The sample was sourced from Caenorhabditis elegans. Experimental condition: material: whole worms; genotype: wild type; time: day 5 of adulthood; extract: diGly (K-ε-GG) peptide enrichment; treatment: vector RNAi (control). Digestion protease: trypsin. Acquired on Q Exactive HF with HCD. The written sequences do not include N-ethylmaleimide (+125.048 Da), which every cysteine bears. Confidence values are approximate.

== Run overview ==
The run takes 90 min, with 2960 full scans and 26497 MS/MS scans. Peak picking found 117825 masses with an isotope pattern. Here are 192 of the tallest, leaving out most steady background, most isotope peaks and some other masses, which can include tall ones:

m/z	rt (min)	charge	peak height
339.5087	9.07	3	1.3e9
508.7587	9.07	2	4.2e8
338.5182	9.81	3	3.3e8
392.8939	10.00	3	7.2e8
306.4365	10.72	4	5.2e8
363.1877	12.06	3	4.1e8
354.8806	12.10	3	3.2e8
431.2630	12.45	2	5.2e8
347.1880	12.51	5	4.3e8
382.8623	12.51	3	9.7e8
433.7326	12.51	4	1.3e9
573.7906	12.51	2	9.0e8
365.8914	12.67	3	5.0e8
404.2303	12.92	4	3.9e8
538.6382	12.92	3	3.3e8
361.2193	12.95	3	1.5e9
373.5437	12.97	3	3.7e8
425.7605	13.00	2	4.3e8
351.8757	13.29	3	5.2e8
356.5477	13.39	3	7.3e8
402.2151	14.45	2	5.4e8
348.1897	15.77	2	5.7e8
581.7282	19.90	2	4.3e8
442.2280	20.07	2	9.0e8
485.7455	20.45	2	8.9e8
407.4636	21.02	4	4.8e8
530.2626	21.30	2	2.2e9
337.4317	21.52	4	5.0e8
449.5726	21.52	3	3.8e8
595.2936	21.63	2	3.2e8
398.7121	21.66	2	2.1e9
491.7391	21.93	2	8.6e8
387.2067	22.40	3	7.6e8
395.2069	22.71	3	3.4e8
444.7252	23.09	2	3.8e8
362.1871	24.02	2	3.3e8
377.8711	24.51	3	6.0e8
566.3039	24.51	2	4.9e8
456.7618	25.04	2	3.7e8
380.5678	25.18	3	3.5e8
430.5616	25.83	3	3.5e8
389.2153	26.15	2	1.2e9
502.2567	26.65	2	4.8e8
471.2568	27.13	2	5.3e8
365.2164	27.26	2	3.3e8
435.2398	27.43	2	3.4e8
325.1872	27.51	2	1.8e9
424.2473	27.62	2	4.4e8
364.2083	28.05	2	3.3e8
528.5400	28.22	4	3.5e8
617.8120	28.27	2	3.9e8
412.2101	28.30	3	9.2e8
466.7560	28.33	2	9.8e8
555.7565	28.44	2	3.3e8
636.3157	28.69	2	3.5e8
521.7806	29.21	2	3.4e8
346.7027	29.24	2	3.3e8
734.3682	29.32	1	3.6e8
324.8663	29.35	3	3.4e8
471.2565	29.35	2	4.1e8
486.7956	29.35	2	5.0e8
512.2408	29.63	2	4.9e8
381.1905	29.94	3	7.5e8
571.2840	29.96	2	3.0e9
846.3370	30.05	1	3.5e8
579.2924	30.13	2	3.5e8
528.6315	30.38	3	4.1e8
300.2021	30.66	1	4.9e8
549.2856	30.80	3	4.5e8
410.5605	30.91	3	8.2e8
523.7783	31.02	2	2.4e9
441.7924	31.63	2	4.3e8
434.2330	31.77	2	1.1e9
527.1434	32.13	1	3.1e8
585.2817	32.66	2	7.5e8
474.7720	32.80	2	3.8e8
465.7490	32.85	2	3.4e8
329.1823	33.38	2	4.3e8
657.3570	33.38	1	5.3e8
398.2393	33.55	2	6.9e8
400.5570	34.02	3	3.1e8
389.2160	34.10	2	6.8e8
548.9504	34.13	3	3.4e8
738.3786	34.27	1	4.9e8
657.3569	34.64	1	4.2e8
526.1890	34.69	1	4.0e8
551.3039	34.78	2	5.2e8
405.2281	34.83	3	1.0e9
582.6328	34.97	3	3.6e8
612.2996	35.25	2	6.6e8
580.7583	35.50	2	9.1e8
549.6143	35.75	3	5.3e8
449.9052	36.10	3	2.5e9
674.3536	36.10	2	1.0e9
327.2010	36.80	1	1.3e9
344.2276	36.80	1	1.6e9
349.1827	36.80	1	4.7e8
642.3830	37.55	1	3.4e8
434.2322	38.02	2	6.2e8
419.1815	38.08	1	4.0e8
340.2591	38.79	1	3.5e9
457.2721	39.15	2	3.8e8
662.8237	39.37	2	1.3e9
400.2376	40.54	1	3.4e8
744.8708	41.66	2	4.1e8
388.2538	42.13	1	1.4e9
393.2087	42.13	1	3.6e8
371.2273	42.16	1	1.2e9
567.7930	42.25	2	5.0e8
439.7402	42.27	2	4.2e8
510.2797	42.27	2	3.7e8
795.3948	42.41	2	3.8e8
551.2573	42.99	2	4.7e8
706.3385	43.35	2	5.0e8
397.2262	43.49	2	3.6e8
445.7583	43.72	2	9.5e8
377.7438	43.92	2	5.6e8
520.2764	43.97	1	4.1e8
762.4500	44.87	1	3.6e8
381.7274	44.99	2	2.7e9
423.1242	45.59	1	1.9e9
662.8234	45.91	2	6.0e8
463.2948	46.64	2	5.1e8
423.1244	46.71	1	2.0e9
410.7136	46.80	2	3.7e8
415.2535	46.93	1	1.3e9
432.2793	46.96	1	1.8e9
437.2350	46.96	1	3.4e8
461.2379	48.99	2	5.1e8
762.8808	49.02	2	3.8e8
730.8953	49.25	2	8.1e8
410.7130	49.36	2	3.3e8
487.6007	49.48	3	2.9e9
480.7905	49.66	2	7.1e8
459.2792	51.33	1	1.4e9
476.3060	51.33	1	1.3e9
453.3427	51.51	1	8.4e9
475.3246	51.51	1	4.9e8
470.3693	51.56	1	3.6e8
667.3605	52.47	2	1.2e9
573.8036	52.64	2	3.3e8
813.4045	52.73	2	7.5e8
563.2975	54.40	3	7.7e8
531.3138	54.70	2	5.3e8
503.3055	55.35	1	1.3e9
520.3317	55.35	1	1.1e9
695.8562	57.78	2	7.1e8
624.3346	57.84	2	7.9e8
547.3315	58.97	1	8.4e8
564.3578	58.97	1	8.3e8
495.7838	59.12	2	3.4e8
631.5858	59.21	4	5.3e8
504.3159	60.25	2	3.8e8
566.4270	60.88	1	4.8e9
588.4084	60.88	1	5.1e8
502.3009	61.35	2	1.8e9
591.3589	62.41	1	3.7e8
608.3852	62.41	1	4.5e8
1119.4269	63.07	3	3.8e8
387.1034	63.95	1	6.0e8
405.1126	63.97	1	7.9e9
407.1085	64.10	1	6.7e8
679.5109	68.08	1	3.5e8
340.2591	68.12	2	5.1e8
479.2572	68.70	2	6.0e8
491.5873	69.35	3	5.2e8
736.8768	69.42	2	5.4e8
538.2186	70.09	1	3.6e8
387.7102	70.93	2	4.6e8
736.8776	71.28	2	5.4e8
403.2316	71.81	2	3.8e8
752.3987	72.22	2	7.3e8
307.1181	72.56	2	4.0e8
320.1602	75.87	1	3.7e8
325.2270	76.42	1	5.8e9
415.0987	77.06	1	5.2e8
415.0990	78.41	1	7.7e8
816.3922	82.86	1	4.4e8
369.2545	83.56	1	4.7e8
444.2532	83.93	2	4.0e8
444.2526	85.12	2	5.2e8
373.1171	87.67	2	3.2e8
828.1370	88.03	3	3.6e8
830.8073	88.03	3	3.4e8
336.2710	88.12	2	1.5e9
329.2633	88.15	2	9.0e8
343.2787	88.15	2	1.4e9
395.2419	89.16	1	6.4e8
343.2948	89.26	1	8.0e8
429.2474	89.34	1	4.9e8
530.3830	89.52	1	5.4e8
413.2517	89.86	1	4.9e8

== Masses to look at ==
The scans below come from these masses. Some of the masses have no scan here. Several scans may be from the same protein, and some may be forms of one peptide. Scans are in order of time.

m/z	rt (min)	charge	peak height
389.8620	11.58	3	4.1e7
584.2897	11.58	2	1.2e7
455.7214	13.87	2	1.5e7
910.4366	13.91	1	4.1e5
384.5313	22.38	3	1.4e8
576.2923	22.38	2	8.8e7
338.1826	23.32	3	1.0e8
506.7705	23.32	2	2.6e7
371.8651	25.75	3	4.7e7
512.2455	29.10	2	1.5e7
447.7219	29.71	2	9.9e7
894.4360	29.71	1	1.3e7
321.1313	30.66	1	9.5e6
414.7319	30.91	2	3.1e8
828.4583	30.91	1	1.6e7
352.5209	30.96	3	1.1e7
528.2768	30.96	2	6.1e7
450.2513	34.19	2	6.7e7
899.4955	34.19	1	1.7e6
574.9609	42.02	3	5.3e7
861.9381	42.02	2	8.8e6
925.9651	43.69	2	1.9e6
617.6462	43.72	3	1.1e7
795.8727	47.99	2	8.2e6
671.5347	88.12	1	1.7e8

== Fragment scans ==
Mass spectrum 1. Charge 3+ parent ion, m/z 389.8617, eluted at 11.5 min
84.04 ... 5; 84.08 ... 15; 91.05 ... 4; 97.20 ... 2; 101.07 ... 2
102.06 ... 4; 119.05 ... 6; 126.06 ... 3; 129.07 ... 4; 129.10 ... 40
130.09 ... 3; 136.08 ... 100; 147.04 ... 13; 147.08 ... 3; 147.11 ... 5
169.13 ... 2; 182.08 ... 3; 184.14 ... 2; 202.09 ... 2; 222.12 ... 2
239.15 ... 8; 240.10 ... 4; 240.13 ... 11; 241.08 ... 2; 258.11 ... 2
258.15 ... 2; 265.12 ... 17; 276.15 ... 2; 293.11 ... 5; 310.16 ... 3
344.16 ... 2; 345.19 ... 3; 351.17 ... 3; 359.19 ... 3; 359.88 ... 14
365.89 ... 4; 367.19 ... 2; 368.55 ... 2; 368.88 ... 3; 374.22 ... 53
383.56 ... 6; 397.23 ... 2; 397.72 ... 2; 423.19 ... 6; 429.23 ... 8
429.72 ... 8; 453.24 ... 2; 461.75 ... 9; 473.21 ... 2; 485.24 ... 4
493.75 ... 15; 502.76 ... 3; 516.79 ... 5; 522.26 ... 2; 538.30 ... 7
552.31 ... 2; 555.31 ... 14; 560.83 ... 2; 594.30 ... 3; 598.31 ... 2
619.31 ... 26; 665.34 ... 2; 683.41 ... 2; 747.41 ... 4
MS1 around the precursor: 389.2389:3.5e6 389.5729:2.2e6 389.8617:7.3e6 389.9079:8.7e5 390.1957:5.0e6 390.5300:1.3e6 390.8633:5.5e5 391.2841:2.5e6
Fragment assignments: 147.11 -> y1, 276.15 -> y2, 423.19 -> y3, 522.26 -> y4, 619.31 -> y5, 310.16 -> y5^2+, 747.41 -> y6, 502.76 -> y8^2+, 293.11 -> b2, 129.10 -> y1-H2O, 130.09 -> y1-NH3, 258.15 -> y2-H2O, 359.19 -> y3-CH4SO, 555.31 -> y5-CH4SO, 683.41 -> y6-CH4SO, 429.23 -> y7-H2O^2+, 429.72 -> y7-NH3^2+, 493.75 -> y8-H2O^2+, 265.12 -> a2, 240.10 -> int(EQ-H2O), 258.11 -> int(EQ), 344.16 -> int(PVM(ox)), 473.21 -> int(PVM(ox)E), 84.04 -> immonium E-H2O, 84.08 -> immonium K-NH3, 101.07 -> immonium Q, 102.06 -> immonium E, 136.08 -> immonium Y
Match: YEQKPVM(ox)EK (99%)
From: Vitellogenin-6 (vit-6, P18948)

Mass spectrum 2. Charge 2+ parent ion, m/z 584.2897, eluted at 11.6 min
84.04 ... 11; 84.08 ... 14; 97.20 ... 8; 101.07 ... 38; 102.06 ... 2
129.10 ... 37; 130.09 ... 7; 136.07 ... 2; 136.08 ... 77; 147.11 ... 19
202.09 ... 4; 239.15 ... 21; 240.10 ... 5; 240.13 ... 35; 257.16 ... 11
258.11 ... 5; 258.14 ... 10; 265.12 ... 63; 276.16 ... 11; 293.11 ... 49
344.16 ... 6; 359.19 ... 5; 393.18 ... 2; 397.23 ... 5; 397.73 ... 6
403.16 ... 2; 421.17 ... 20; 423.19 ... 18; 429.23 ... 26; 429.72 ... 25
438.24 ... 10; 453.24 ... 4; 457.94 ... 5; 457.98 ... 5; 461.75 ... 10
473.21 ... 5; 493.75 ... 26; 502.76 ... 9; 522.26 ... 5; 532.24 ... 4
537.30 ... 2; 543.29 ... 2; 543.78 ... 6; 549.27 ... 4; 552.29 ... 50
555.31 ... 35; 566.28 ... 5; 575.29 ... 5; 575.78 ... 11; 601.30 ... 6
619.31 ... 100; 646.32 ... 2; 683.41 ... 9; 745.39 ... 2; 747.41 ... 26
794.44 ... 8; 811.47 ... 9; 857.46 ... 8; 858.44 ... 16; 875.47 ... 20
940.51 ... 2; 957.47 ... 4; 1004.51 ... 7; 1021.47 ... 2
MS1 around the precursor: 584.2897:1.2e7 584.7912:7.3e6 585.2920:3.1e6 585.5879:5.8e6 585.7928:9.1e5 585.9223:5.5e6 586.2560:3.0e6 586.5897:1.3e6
The same neutral mass as scan 1, in a different charge state and at about the same time. The peaks in common include scan 1's b2, y1, y2, y3, y4, y5, y6 and y8^2+.
Fragment assignments: 147.11 -> y1, 276.16 -> y2, 423.19 -> y3, 522.26 -> y4, 619.31 -> y5, 747.41 -> y6, 875.47 -> y7, 438.24 -> y7^2+, 1004.51 -> y8, 502.76 -> y8^2+, 293.11 -> b2, 421.17 -> b3, 549.27 -> b4, 646.32 -> b5, 745.39 -> b6, 1021.47 -> b8, 129.10 -> y1-H2O, 130.09 -> y1-NH3, 258.14 -> y2-H2O, 359.19 -> y3-CH4SO, 555.31 -> y5-CH4SO, 601.30 -> y5-H2O, 683.41 -> y6-CH4SO, 811.47 -> y7-CH4SO, 857.46 -> y7-H2O, 858.44 -> y7-NH3, 429.23 -> y7-H2O^2+, 429.72 -> y7-NH3^2+, 940.51 -> y8-CH4SO, 493.75 -> y8-H2O^2+, 403.16 -> b3-H2O, 532.24 -> b4-NH3, 957.47 -> b8-CH4SO, 265.12 -> a2, 393.18 -> a3, 552.29 -> p-CH4SO^2+, 575.29 -> p-H2O^2+, 575.78 -> p-NH3^2+, 240.10 -> int(EQ-H2O), 257.16 -> int(QK), 258.11 -> int(EQ), 344.16 -> int(PVM(ox)), 473.21 -> int(PVM(ox)E), 84.04 -> immonium E-H2O, 84.08 -> immonium K-NH3, 101.07 -> immonium Q, 102.06 -> immonium E, 136.08 -> immonium Y
Match: YEQKPVM(ox)EK (99%)
From: Vitellogenin-6 (vit-6, P18948)

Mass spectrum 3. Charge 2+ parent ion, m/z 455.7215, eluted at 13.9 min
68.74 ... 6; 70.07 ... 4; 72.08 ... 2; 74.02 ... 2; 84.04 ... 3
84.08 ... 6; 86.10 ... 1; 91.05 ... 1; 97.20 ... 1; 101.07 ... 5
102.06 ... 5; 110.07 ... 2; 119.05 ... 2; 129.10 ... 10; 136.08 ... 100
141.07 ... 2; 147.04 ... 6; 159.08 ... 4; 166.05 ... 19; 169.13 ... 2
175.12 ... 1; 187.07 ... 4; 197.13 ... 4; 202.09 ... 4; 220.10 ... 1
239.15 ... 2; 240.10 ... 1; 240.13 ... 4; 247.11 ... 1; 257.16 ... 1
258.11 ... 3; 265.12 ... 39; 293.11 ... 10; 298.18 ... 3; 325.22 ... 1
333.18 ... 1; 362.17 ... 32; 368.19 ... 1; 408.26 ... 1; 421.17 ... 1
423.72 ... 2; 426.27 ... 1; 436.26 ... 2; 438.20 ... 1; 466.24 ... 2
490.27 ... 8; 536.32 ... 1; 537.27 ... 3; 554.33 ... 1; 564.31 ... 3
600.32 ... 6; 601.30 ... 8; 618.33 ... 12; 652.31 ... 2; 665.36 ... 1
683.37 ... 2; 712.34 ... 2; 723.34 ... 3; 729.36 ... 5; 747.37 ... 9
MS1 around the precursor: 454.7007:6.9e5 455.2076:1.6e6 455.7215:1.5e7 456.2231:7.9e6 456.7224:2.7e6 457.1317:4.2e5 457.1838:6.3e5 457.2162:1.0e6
Compared with scan 1, the neutral mass is about 257.13 Da lighter. Shared peaks include scan 1's b2. Shifted by that mass: that scan's y3 to 166.05 (y1 here), y4 to 265.12 (y2 here), y5 to 362.17 (y3 here), y6 to 490.27 (y4 here).
Fragment assignments: 166.05 -> y1, 265.12 -> y2, 362.17 -> y3, 490.27 -> y4, 618.33 -> y5, 747.37 -> y6, 293.11 -> b2, 421.17 -> b3, 298.18 -> y3-CH4SO, 426.27 -> y4-CH4SO, 554.33 -> y5-CH4SO, 601.30 -> y5-NH3, 683.37 -> y6-CH4SO, 729.36 -> y6-H2O, 423.72 -> p-CH4SO^2+, 169.13 -> int(PV-CO), 197.13 -> int(PV), 240.10 -> int(EQ-H2O), 257.16 -> int(QK), 258.11 -> int(EQ), 325.22 -> int(KPV), 70.07 -> immonium P, 72.08 -> immonium V, 84.04 -> immonium E-H2O, 84.08 -> immonium K-NH3, 101.07 -> immonium Q, 102.06 -> immonium E, 136.08 -> immonium Y
Match: YEQKPVM(ox) (99%)
From: Vitellogenin-6 (vit-6, P18948)

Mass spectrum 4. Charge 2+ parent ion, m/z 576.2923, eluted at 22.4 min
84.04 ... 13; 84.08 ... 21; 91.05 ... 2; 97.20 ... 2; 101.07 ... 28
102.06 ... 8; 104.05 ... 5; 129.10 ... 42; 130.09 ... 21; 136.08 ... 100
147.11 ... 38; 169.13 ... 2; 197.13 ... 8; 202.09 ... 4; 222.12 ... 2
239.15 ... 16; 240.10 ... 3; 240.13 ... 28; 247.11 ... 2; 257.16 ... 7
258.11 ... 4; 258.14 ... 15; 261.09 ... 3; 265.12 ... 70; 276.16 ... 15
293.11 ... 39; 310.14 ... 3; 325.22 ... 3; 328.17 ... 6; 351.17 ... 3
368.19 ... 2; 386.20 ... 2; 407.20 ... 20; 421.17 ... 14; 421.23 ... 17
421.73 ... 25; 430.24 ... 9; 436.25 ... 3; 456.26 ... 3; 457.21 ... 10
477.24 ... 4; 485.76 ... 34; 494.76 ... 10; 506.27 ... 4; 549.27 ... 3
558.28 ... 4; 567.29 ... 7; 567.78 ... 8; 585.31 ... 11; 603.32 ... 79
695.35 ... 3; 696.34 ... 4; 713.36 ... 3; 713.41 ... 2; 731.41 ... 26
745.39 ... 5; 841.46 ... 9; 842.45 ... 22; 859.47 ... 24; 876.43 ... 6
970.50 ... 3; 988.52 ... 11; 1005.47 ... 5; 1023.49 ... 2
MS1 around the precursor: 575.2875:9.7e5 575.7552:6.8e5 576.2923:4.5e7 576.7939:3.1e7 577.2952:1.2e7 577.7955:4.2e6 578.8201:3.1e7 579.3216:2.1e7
Compared with scan 1, the neutral mass is about 15.99 Da lighter. Shared peaks include that scan's b2, y1 and y2. Moved by the same mass, divided by the ion's charge: scan 1's y3 to 407.20, y4 to 506.27, y5 to 603.32, y6 to 731.41, y8^2+ to 494.76.
Fragment assignments: 147.11 -> y1, 276.16 -> y2, 407.20 -> y3, 506.27 -> y4, 603.32 -> y5, 731.41 -> y6, 859.47 -> y7, 430.24 -> y7^2+, 988.52 -> y8, 494.76 -> y8^2+, 293.11 -> b2, 421.17 -> b3, 549.27 -> b4, 745.39 -> b6, 876.43 -> b7, 1005.47 -> b8, 129.10 -> y1-H2O, 130.09 -> y1-NH3, 258.14 -> y2-H2O, 585.31 -> y5-H2O, 841.46 -> y7-H2O, 842.45 -> y7-NH3, 421.23 -> y7-H2O^2+, 421.73 -> y7-NH3^2+, 970.50 -> y8-H2O, 485.76 -> y8-H2O^2+, 265.12 -> a2, 567.29 -> p-H2O^2+, 567.78 -> p-NH3^2+, 169.13 -> int(PV-CO), 197.13 -> int(PV), 240.10 -> int(EQ-H2O), 257.16 -> int(QK), 258.11 -> int(EQ), 261.09 -> int(ME), 325.22 -> int(KPV), 328.17 -> int(PVM), 368.19 -> int(EQK-H2O), 386.20 -> int(EQK), 456.26 -> int(KPVM), 457.21 -> int(PVME), 84.04 -> immonium E-H2O, 84.08 -> immonium K-NH3, 101.07 -> immonium Q, 102.06 -> immonium E, 104.05 -> immonium M, 136.08 -> immonium Y
Match: YEQKPVMEK (99%)
From: Vitellogenin-6 (vit-6, P18948)

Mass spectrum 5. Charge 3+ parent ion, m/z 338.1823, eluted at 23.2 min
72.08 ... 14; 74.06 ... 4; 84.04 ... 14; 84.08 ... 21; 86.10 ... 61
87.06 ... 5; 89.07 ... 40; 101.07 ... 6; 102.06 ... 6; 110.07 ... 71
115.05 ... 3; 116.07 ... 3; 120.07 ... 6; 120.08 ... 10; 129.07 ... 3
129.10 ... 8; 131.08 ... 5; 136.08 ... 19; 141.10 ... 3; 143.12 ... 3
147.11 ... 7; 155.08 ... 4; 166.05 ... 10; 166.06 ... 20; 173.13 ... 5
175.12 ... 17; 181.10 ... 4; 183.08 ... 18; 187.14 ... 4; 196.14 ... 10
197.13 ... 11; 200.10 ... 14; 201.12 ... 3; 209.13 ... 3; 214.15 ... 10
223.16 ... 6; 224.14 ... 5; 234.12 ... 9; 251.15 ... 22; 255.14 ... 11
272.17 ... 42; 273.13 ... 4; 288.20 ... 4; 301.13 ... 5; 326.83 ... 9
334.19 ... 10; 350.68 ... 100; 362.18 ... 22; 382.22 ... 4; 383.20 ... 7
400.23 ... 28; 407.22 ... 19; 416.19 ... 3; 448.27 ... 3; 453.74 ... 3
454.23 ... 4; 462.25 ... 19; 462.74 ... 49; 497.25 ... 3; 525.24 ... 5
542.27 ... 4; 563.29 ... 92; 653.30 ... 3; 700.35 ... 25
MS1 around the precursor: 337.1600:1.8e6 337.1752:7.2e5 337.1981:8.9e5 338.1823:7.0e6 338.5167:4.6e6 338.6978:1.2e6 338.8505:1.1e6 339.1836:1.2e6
Fragment assignments: 175.12 -> y1, 272.17 -> y2, 400.23 -> y3, 563.29 -> y4, 700.35 -> y5, 350.68 -> y5^2+, 234.12 -> y5^3+, 407.22 -> y6^2+, 200.10 -> b2, 255.14 -> y2-NH3, 382.22 -> y3-H2O, 383.20 -> y3-NH3, 462.74 -> y7-NH3^2+, 183.08 -> b2-NH3, 362.18 -> b6-H2O^2+, 223.16 -> int(IH-CO), 251.15 -> int(IH), 273.13 -> int(HY-CO), 301.13 -> int(HY), 542.27 -> int(QIHY), 84.04 -> immonium Q-NH3, 86.10 -> immonium L/I, 101.07 -> immonium Q, 110.07 -> immonium H, 136.08 -> immonium Y
Match: AQIHYQPR (99%)
From: Vitellogenin-6 (vit-6, P18948)

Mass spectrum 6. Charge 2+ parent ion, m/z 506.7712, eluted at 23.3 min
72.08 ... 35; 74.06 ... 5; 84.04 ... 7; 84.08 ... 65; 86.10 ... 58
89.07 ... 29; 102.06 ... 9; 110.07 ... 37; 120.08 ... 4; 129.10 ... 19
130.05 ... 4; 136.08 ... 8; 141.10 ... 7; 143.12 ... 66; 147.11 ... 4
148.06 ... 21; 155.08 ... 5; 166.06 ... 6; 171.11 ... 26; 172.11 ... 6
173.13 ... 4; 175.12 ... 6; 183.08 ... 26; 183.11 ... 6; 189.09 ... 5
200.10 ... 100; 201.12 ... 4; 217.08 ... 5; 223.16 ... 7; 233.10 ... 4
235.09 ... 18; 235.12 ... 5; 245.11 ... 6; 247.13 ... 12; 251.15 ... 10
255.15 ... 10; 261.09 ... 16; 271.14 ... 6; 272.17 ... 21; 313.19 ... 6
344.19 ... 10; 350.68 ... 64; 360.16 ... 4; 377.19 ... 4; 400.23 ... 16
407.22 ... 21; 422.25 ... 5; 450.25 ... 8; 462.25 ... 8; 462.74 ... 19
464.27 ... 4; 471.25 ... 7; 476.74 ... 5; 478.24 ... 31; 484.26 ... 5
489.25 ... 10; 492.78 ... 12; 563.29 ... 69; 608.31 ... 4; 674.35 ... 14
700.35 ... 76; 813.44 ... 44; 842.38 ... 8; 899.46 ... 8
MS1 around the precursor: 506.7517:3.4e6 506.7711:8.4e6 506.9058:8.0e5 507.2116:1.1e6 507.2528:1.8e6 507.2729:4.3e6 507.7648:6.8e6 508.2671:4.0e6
Same neutral mass as scan 5, in a different charge state and at about the same time. Shared peaks include that scan's b2, y1, y2, y3, y4, y5, y5^2+ and y6^2+.
Fragment assignments: 175.12 -> y1, 272.17 -> y2, 400.23 -> y3, 563.29 -> y4, 700.35 -> y5, 350.68 -> y5^2+, 813.44 -> y6, 407.22 -> y6^2+, 471.25 -> y7^2+, 200.10 -> b2, 313.19 -> b3, 450.25 -> b4, 255.15 -> y2-NH3, 462.74 -> y7-NH3^2+, 183.08 -> b2-NH3, 172.11 -> a2, 422.25 -> a4, 223.16 -> int(IH-CO), 251.15 -> int(IH), 84.04 -> immonium Q-NH3, 86.10 -> immonium L/I, 110.07 -> immonium H, 136.08 -> immonium Y
Match: AQIHYQPR (99%)
From: Vitellogenin-6 (vit-6, P18948)

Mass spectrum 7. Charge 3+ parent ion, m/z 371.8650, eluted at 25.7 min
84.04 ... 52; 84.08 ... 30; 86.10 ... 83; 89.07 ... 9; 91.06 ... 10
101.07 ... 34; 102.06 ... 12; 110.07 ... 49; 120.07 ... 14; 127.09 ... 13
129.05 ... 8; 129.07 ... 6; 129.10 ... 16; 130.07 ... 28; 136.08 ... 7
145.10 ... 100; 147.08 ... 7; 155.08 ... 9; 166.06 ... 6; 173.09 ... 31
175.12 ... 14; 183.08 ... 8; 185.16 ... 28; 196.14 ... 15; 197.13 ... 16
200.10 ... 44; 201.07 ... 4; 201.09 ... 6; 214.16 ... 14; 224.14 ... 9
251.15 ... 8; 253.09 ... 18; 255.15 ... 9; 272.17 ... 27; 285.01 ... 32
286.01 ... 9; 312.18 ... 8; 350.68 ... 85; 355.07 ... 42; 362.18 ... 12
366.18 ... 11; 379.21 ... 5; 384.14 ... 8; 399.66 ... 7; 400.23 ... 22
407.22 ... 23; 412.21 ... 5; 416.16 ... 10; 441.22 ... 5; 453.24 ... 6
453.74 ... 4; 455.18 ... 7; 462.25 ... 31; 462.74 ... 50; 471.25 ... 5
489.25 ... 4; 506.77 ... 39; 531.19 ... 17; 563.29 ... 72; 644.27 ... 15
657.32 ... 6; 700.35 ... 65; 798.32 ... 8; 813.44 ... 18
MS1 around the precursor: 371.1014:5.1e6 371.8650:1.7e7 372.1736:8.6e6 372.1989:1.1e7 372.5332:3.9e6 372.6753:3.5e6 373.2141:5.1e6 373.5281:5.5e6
Relative to scan 6, this peptide measures about 101.05 Da heavier. Recurring here: that scan's y2, y3, y4, y5, y5^2+, y6, y6^2+ and y7^2+.
Fragment assignments: 175.12 -> y1, 272.17 -> y2, 400.23 -> y3, 563.29 -> y4, 700.35 -> y5, 350.68 -> y5^2+, 813.44 -> y6, 407.22 -> y6^2+, 471.25 -> y7^2+, 506.77 -> y8^2+, 173.09 -> b2, 255.15 -> y2-NH3, 462.74 -> y7-NH3^2+, 155.08 -> b2-H2O, 145.10 -> a2, 200.10 -> int(AQ), 251.15 -> int(IH), 379.21 -> int(QIH), 84.04 -> immonium Q-NH3, 86.10 -> immonium L/I, 101.07 -> immonium Q, 110.07 -> immonium H, 136.08 -> immonium Y
Match: TAQIHYQPR (99%)
From: Vitellogenin-6 (vit-6, P18948)

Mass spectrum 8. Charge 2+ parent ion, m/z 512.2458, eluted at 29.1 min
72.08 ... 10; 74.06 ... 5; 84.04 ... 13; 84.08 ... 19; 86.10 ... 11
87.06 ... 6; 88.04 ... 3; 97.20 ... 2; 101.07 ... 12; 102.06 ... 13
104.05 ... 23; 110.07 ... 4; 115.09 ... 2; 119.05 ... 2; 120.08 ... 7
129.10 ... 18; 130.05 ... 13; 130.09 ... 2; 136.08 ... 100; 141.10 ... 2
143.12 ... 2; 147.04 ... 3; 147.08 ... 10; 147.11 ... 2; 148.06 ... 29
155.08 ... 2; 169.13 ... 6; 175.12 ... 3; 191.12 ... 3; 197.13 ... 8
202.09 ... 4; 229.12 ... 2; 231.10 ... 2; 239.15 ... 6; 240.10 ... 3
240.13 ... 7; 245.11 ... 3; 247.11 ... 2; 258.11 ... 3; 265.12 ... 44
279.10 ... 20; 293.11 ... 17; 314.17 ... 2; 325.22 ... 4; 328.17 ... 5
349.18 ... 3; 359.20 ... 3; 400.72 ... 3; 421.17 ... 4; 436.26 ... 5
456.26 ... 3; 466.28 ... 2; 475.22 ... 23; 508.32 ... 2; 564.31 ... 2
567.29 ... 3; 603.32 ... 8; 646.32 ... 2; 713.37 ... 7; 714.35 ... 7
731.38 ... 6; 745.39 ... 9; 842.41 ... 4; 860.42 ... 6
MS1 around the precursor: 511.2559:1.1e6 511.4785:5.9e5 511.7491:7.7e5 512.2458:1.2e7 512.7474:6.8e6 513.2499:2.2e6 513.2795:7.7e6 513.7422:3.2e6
Compared with scan 4, the neutral mass is about 128.09 Da lighter. Shared peaks include scan 4's b2, b3 and b6. Shifted by that mass: that scan's y2 to 148.06 (y1 here), y3 to 279.10 (y2 here), y5 to 475.22 (y4 here), y6 to 603.32 (y5 here), y7 to 731.38 (y6 here).
Fragment assignments: 148.06 -> y1, 279.10 -> y2, 475.22 -> y4, 603.32 -> y5, 731.38 -> y6, 860.42 -> y7, 293.11 -> b2, 421.17 -> b3, 646.32 -> b5, 745.39 -> b6, 130.05 -> y1-H2O, 713.37 -> y6-H2O, 714.35 -> y6-NH3, 842.41 -> y7-H2O, 265.12 -> a2, 169.13 -> int(PV-CO), 197.13 -> int(PV), 240.10 -> int(EQ-H2O), 258.11 -> int(EQ), 325.22 -> int(KPV), 328.17 -> int(PVM), 456.26 -> int(KPVM), 72.08 -> immonium V, 84.04 -> immonium E-H2O, 84.08 -> immonium K-NH3, 101.07 -> immonium Q, 102.06 -> immonium E, 104.05 -> immonium M, 136.08 -> immonium Y
Match: YEQKPVME (99%)
From: Vitellogenin-6 (vit-6, P18948)

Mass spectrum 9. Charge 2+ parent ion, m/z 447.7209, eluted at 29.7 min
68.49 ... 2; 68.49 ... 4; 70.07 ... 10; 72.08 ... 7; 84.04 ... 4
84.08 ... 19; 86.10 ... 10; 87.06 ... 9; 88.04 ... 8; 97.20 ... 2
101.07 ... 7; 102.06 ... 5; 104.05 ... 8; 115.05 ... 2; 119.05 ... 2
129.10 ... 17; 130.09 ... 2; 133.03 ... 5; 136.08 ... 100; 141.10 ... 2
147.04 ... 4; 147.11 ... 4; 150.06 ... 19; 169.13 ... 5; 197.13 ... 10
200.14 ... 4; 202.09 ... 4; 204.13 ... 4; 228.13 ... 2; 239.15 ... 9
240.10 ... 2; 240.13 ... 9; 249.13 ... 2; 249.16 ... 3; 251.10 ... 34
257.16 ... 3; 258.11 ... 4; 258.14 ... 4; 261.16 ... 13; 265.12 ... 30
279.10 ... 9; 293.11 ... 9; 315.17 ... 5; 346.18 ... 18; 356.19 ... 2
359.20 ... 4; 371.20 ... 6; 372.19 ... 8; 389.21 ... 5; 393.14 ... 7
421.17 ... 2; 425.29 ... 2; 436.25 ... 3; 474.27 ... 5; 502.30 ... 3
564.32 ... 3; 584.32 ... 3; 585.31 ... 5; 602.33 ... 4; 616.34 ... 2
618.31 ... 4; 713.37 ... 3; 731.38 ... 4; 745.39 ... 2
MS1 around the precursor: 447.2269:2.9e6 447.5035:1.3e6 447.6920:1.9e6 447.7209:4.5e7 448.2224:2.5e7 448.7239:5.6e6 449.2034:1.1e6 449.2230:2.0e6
Compared with scan 3, this peptide measures about 16.00 Da lighter. The peaks in common include that scan's b2 and b3. Moved by the same mass: scan 3's y3 to 346.18, y4 to 474.27, y5 to 602.33, y6 to 731.38.
Fragment assignments: 150.06 -> y1, 249.13 -> y2, 346.18 -> y3, 474.27 -> y4, 602.33 -> y5, 731.38 -> y6, 293.11 -> b2, 421.17 -> b3, 745.39 -> b6, 585.31 -> y5-NH3, 713.37 -> y6-H2O, 265.12 -> a2, 169.13 -> int(PV-CO), 197.13 -> int(PV), 240.10 -> int(EQ-H2O), 257.16 -> int(QK), 258.11 -> int(EQ), 70.07 -> immonium P, 72.08 -> immonium V, 84.04 -> immonium E-H2O, 84.08 -> immonium K-NH3, 101.07 -> immonium Q, 102.06 -> immonium E, 104.05 -> immonium M, 136.08 -> immonium Y
Match: YEQKPVM (90%)
From: Vitellogenin-6 (vit-6, P18948)

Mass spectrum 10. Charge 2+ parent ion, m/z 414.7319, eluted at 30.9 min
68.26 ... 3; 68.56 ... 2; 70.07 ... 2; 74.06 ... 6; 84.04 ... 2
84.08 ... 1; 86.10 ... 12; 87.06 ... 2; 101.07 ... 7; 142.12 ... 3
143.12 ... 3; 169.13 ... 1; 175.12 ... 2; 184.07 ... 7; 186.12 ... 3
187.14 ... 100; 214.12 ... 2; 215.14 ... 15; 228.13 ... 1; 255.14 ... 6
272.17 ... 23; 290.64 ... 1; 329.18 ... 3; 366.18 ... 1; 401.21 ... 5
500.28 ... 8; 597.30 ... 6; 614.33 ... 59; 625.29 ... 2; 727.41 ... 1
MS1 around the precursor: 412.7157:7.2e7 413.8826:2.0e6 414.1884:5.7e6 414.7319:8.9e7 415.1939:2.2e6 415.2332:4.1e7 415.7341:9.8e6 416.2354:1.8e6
Fragment assignments: 175.12 -> y1, 272.17 -> y2, 401.21 -> y3, 500.28 -> y4, 614.33 -> y5, 727.41 -> y6, 215.14 -> b2, 329.18 -> b3, 255.14 -> y2-NH3, 597.30 -> y5-NH3, 74.06 -> a1, 187.14 -> a2, 186.12 -> int(NV-CO), 214.12 -> int(NV), 228.13 -> int(IN), 70.07 -> immonium P, 84.04 -> immonium E-H2O, 86.10 -> immonium L/I, 87.06 -> immonium N
Match: TINVEPR (99%)
From: Vitellogenin-6 (vit-6, P18948)

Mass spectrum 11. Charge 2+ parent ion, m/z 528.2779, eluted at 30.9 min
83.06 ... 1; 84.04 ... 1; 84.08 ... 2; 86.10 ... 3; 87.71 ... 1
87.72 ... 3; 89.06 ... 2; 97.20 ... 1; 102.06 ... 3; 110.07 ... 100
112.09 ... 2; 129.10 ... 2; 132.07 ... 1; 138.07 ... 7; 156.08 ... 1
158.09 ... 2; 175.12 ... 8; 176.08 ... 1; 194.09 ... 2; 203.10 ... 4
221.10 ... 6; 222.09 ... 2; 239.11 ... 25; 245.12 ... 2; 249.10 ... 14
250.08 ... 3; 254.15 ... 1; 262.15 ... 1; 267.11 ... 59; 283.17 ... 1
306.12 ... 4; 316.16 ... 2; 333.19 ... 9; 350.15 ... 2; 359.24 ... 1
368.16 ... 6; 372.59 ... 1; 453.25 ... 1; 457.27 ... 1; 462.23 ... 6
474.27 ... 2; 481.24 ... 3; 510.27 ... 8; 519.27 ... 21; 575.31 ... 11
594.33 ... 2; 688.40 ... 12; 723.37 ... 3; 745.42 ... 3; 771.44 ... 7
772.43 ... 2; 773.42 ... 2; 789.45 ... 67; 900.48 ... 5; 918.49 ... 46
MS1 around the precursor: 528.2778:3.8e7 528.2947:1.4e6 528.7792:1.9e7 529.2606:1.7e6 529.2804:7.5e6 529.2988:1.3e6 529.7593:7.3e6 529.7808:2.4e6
Fragment assignments: 175.12 -> y1, 262.15 -> y2, 333.19 -> y3, 462.23 -> y4, 575.31 -> y5, 688.40 -> y6, 789.45 -> y7, 918.49 -> y8, 267.11 -> b2, 368.16 -> b3, 481.24 -> b4, 594.33 -> b5, 723.37 -> b6, 158.09 -> y1-NH3, 245.12 -> y2-NH3, 316.16 -> y3-NH3, 771.44 -> y7-H2O, 900.48 -> y8-H2O, 249.10 -> b2-H2O, 350.15 -> b3-H2O, 239.11 -> a2, 453.25 -> a4, 519.27 -> p-H2O^2+, 457.27 -> int(ETLL), 84.04 -> immonium E-H2O, 86.10 -> immonium L/I, 102.06 -> immonium E, 110.07 -> immonium H, 112.09 -> immonium R-NH3
Match: HETLLEASR (99%)
From: Vitellogenin-6 (vit-6, P18948)

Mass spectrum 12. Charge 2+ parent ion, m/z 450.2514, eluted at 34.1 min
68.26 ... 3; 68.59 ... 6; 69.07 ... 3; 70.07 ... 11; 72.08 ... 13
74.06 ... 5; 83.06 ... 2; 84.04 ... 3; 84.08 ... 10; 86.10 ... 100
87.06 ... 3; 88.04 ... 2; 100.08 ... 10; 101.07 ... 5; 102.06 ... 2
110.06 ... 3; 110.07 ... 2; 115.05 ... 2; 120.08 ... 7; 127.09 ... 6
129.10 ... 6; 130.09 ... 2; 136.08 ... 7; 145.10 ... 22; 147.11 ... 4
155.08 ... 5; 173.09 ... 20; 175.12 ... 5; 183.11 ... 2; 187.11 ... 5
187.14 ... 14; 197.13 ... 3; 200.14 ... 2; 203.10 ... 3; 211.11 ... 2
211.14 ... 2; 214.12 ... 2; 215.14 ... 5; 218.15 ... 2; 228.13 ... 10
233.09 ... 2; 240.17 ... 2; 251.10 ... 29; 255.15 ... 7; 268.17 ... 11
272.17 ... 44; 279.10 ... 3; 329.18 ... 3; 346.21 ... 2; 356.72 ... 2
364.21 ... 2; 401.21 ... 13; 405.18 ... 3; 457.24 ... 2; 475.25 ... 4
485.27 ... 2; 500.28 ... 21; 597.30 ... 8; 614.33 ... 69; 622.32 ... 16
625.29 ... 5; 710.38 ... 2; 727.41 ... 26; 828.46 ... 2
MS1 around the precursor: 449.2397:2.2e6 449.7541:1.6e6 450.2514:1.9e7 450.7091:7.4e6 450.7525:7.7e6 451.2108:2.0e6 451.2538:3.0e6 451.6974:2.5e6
Compared with scan 10, the neutral mass is about 71.04 Da heavier. Recurring here: scan 10's y1, y2, y3, y4, y5 and y6.
Fragment assignments: 175.12 -> y1, 272.17 -> y2, 401.21 -> y3, 500.28 -> y4, 614.33 -> y5, 727.41 -> y6, 364.21 -> y6^2+, 828.46 -> y7, 173.09 -> b2, 255.15 -> y2-NH3, 597.30 -> y5-NH3, 710.38 -> y6-NH3, 155.08 -> b2-H2O, 268.17 -> b3-H2O, 145.10 -> a2, 187.14 -> int(TI-CO), 197.13 -> int(TI-H2O), 200.14 -> int(IN-CO), 214.12 -> int(NV), 215.14 -> int(TI), 228.13 -> int(IN), 329.18 -> int(TIN), 70.07 -> immonium P, 72.08 -> immonium V, 74.06 -> immonium T, 84.04 -> immonium E-H2O, 86.10 -> immonium L/I, 87.06 -> immonium N, 102.06 -> immonium E
Match: ATINVEPR (99%)
From: Vitellogenin-6 (vit-6, P18948)

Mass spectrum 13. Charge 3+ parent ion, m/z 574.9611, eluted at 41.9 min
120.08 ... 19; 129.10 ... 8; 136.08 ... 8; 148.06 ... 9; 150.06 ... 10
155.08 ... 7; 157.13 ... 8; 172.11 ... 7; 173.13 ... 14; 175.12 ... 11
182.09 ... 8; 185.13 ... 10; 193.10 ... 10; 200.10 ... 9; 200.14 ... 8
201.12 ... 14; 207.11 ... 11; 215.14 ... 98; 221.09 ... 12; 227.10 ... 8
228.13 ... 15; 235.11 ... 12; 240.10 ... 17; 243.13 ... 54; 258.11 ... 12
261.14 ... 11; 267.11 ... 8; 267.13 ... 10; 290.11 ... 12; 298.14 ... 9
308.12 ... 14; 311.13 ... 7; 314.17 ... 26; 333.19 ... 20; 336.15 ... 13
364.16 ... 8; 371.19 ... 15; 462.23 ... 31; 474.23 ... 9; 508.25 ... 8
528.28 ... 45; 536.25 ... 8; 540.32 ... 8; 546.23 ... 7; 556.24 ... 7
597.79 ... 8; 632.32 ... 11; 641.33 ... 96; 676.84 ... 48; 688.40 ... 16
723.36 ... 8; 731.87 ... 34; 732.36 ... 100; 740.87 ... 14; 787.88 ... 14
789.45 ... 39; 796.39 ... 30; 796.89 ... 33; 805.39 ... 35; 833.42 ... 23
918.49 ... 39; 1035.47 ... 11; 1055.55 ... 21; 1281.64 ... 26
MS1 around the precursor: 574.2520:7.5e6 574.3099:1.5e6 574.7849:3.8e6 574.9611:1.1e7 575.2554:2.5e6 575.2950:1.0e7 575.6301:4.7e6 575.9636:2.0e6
Relative to scan 11, the neutral mass is about 667.32 Da heavier. Recurring here: scan 11's y1, y3, y4, y6, y7 and y8. Shifted by that mass: that scan's b3 to 1035.47 (b9 here).
Fragment assignments: 175.12 -> y1, 333.19 -> y3, 462.23 -> y4, 688.40 -> y6, 789.45 -> y7, 918.49 -> y8, 1055.55 -> y9, 528.28 -> y9^2+, 1281.64 -> y11, 641.33 -> y11^2+, 676.84 -> y12^2+, 740.87 -> y13^2+, 243.13 -> b2, 371.19 -> b3, 1035.47 -> b9, 632.32 -> y11-H2O^2+, 731.87 -> y13-H2O^2+, 732.36 -> y13-NH3^2+, 796.39 -> y14-H2O^2+, 215.14 -> a2, 172.11 -> int(QA-CO), 200.10 -> int(QA), 227.10 -> int(PE), 240.10 -> int(EQ-H2O), 258.11 -> int(EQ), 267.11 -> int(EH), 298.14 -> int(APE), 314.17 -> int(LEA), 364.16 -> int(PEH), 796.89 -> y14-H2O^2+ isotope
Match: IEQAPEHETLLEASR (99%)
From: Vitellogenin-6 (vit-6, P18948)

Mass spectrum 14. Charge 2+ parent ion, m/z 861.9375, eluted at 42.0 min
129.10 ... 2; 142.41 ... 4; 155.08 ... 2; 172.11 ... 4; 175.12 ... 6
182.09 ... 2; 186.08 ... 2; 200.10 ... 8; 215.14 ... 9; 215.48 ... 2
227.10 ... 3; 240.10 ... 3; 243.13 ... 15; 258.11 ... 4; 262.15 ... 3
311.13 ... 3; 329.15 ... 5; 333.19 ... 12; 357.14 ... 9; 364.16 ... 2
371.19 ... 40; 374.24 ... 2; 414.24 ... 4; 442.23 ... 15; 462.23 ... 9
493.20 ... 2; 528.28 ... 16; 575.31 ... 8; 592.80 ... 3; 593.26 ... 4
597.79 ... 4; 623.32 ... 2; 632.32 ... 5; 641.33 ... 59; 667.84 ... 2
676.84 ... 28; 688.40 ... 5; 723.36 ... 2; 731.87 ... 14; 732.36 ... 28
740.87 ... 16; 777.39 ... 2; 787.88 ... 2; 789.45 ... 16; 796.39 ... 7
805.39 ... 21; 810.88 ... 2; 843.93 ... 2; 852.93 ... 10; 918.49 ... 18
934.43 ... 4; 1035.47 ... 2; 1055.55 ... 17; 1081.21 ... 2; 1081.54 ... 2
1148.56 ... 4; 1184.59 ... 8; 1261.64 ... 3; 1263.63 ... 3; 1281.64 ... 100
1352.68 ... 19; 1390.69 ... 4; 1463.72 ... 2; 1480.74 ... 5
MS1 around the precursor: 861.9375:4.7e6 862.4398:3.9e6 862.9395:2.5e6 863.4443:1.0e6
Same neutral mass as scan 13, in a different charge state and at about the same time. The peaks in common include scan 13's y7, y8, y9, y9^2+, y11, y11^2+, y12^2+ and y13^2+.
Fragment assignments: 175.12 -> y1, 262.15 -> y2, 333.19 -> y3, 462.23 -> y4, 575.31 -> y5, 688.40 -> y6, 789.45 -> y7, 918.49 -> y8, 1055.55 -> y9, 528.28 -> y9^2+, 1184.59 -> y10, 592.80 -> y10^2+, 1281.64 -> y11, 641.33 -> y11^2+, 1352.68 -> y12, 676.84 -> y12^2+, 1480.74 -> y13, 740.87 -> y13^2+, 243.13 -> b2, 371.19 -> b3, 442.23 -> b4, 805.39 -> b7, 934.43 -> b8, 1035.47 -> b9, 1148.56 -> b10, 1261.64 -> b11, 1390.69 -> b12, 1263.63 -> y11-H2O, 632.32 -> y11-H2O^2+, 667.84 -> y12-H2O^2+, 1463.72 -> y13-NH3, 731.87 -> y13-H2O^2+, 732.36 -> y13-NH3^2+, 796.39 -> y14-H2O^2+, 215.14 -> a2, 414.24 -> a4, 777.39 -> a7, 852.93 -> p-H2O^2+, 172.11 -> int(QA-CO), 200.10 -> int(QA), 227.10 -> int(PE), 240.10 -> int(EQ-H2O), 258.11 -> int(EQ), 311.13 -> int(EQA-H2O), 329.15 -> int(EQA), 364.16 -> int(PEH), 493.20 -> int(PEHE)
Match: IEQAPEHETLLEASR (99%)
From: Vitellogenin-6 (vit-6, P18948)

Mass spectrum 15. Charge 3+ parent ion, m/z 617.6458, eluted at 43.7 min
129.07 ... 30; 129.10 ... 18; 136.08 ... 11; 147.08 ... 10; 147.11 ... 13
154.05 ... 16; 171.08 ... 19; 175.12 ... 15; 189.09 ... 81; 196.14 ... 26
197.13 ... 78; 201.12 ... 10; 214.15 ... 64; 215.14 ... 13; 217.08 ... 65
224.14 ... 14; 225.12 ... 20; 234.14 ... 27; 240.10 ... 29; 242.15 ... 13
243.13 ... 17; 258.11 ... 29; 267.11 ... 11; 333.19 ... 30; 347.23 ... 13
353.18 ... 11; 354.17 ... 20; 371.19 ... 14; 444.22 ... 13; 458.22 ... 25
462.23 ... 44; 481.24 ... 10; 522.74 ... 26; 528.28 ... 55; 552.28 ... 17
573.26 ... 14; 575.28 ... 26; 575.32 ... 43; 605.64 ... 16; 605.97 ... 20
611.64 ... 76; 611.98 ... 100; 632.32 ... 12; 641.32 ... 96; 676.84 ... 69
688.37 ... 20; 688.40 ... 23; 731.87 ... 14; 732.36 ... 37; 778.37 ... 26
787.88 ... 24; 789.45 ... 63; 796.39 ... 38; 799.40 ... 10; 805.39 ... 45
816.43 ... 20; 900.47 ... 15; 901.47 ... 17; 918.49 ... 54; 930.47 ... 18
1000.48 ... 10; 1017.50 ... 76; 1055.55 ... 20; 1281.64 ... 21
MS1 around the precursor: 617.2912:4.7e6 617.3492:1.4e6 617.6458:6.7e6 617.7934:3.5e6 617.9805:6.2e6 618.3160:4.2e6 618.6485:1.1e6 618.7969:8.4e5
Against scan 13, this peptide measures about 128.05 Da heavier. Recurring here: scan 13's y6, y7, y8, y9, y9^2+, y11, y11^2+ and y12^2+. Shifted by that mass: that scan's b2 to 371.19 (b3 here).
Fragment assignments: 175.12 -> y1, 333.19 -> y3, 462.23 -> y4, 575.32 -> y5, 688.40 -> y6, 789.45 -> y7, 918.49 -> y8, 1055.55 -> y9, 528.28 -> y9^2+, 1281.64 -> y11, 641.32 -> y11^2+, 676.84 -> y12^2+, 805.39 -> y14^2+, 242.15 -> b2, 371.19 -> b3, 796.39 -> b7, 444.22 -> y4-H2O, 901.47 -> y8-NH3, 632.32 -> y11-H2O^2+, 731.87 -> y13-H2O^2+, 732.36 -> y13-NH3^2+, 224.14 -> b2-H2O, 225.12 -> b2-NH3, 353.18 -> b3-H2O, 354.17 -> b3-NH3, 481.24 -> b4-H2O, 552.28 -> b5-H2O, 778.37 -> b7-H2O, 458.22 -> b8-H2O^2+, 522.74 -> b9-H2O^2+, 573.26 -> b10-H2O^2+, 214.15 -> a2, 611.64 -> p-H2O^3+, 611.98 -> p-NH3^3+, 197.13 -> int(TL-H2O), 215.14 -> int(TL), 240.10 -> int(EQ-H2O), 243.13 -> int(IE), 258.11 -> int(EQ), 267.11 -> int(EH)
Match: QIEQAPEHETLLEASR (99%)
From: Vitellogenin-6 (vit-6, P18948)

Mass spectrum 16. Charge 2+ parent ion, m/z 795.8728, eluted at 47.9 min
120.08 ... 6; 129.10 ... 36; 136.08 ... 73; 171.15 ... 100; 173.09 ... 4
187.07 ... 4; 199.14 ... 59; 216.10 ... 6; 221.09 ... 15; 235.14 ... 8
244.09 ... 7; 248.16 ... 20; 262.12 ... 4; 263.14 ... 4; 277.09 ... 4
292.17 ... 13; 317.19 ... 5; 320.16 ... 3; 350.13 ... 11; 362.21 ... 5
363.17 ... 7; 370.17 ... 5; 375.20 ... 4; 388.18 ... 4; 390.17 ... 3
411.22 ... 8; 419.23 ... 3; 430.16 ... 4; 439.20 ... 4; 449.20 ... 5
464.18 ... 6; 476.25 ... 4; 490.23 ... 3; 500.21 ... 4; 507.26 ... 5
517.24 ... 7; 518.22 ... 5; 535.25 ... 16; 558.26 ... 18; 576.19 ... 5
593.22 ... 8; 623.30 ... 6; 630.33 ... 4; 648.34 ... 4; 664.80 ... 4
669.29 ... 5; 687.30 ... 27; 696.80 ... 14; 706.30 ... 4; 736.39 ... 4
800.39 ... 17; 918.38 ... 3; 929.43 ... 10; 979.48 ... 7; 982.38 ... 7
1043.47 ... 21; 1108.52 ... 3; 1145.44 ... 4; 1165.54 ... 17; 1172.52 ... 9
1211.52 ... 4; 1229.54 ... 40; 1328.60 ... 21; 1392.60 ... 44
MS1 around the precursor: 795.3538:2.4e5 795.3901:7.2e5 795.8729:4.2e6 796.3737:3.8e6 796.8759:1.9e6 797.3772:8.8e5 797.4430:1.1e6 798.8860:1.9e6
Fragment assignments: 248.16 -> y2, 411.22 -> y3, 558.26 -> y4, 687.30 -> y5, 800.39 -> y6, 929.43 -> y7, 1043.47 -> y8, 1172.52 -> y9, 1229.54 -> y10, 1392.60 -> y11, 696.80 -> y11^2+, 199.14 -> b2, 362.21 -> b3, 419.23 -> b4, 623.30 -> y5-CH4SO, 669.29 -> y5-H2O, 736.39 -> y6-CH4SO, 979.48 -> y8-CH4SO, 1108.52 -> y9-CH4SO, 1165.54 -> y10-CH4SO, 1211.52 -> y10-H2O, 1328.60 -> y11-CH4SO, 664.80 -> y11-CH4SO^2+, 171.15 -> a2, 187.07 -> int(GE), 216.10 -> int(EN-CO), 221.09 -> int(YG), 235.14 -> int(VY-CO), 244.09 -> int(EN), 263.14 -> int(VY), 277.09 -> int(EM(ox)), 292.17 -> int(YK), 320.16 -> int(VYG), 350.13 -> int(YGE), 390.17 -> int(IEM(ox)), 430.16 -> int(GENE), 439.20 -> int(M(ox)YK), 449.20 -> int(VYGE), 464.18 -> int(YGEN), 136.08 -> immonium Y
Match: VVYGENEIEM(ox)YKT (99%)
From: Vitellogenin-6 (vit-6, P18948)

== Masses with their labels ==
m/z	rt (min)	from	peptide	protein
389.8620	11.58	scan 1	YEQKPVM(ox)EK	vit-6
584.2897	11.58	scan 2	YEQKPVM(ox)EK	vit-6
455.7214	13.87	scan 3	YEQKPVM(ox)	vit-6
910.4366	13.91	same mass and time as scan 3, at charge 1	YEQKPVM(ox)	vit-6
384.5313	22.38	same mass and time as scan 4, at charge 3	YEQKPVMEK	vit-6
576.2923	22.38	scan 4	YEQKPVMEK	vit-6
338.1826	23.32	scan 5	AQIHYQPR	vit-6
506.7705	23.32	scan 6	AQIHYQPR	vit-6
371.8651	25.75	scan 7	TAQIHYQPR	vit-6
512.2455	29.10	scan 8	YEQKPVME	vit-6
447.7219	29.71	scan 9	YEQKPVM	vit-6
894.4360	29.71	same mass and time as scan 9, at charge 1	YEQKPVM	vit-6
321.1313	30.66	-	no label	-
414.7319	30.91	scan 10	TINVEPR	vit-6
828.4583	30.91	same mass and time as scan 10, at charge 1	TINVEPR	vit-6
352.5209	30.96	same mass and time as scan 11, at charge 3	HETLLEASR	vit-6
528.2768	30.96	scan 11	HETLLEASR	vit-6
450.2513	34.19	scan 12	ATINVEPR	vit-6
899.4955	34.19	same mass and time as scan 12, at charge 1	ATINVEPR	vit-6
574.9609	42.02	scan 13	IEQAPEHETLLEASR	vit-6
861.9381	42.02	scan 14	IEQAPEHETLLEASR	vit-6
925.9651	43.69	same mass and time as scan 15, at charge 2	QIEQAPEHETLLEASR	vit-6
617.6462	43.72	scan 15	QIEQAPEHETLLEASR	vit-6
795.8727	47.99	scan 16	VVYGENEIEM(ox)YKT	vit-6
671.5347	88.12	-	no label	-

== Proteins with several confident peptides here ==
- Scans 1, 2, 3, 4, 5, 6, 7, 8, 9, 10, 11, 12, 13, 14, 15 and 16: 11 peptides of Vitellogenin-6 (vit-6, P18948). These scans cover residues 1205-1220, 1275-1282, 1311-1319, 1323-1331 and 1399-1411 of its 1651 residues.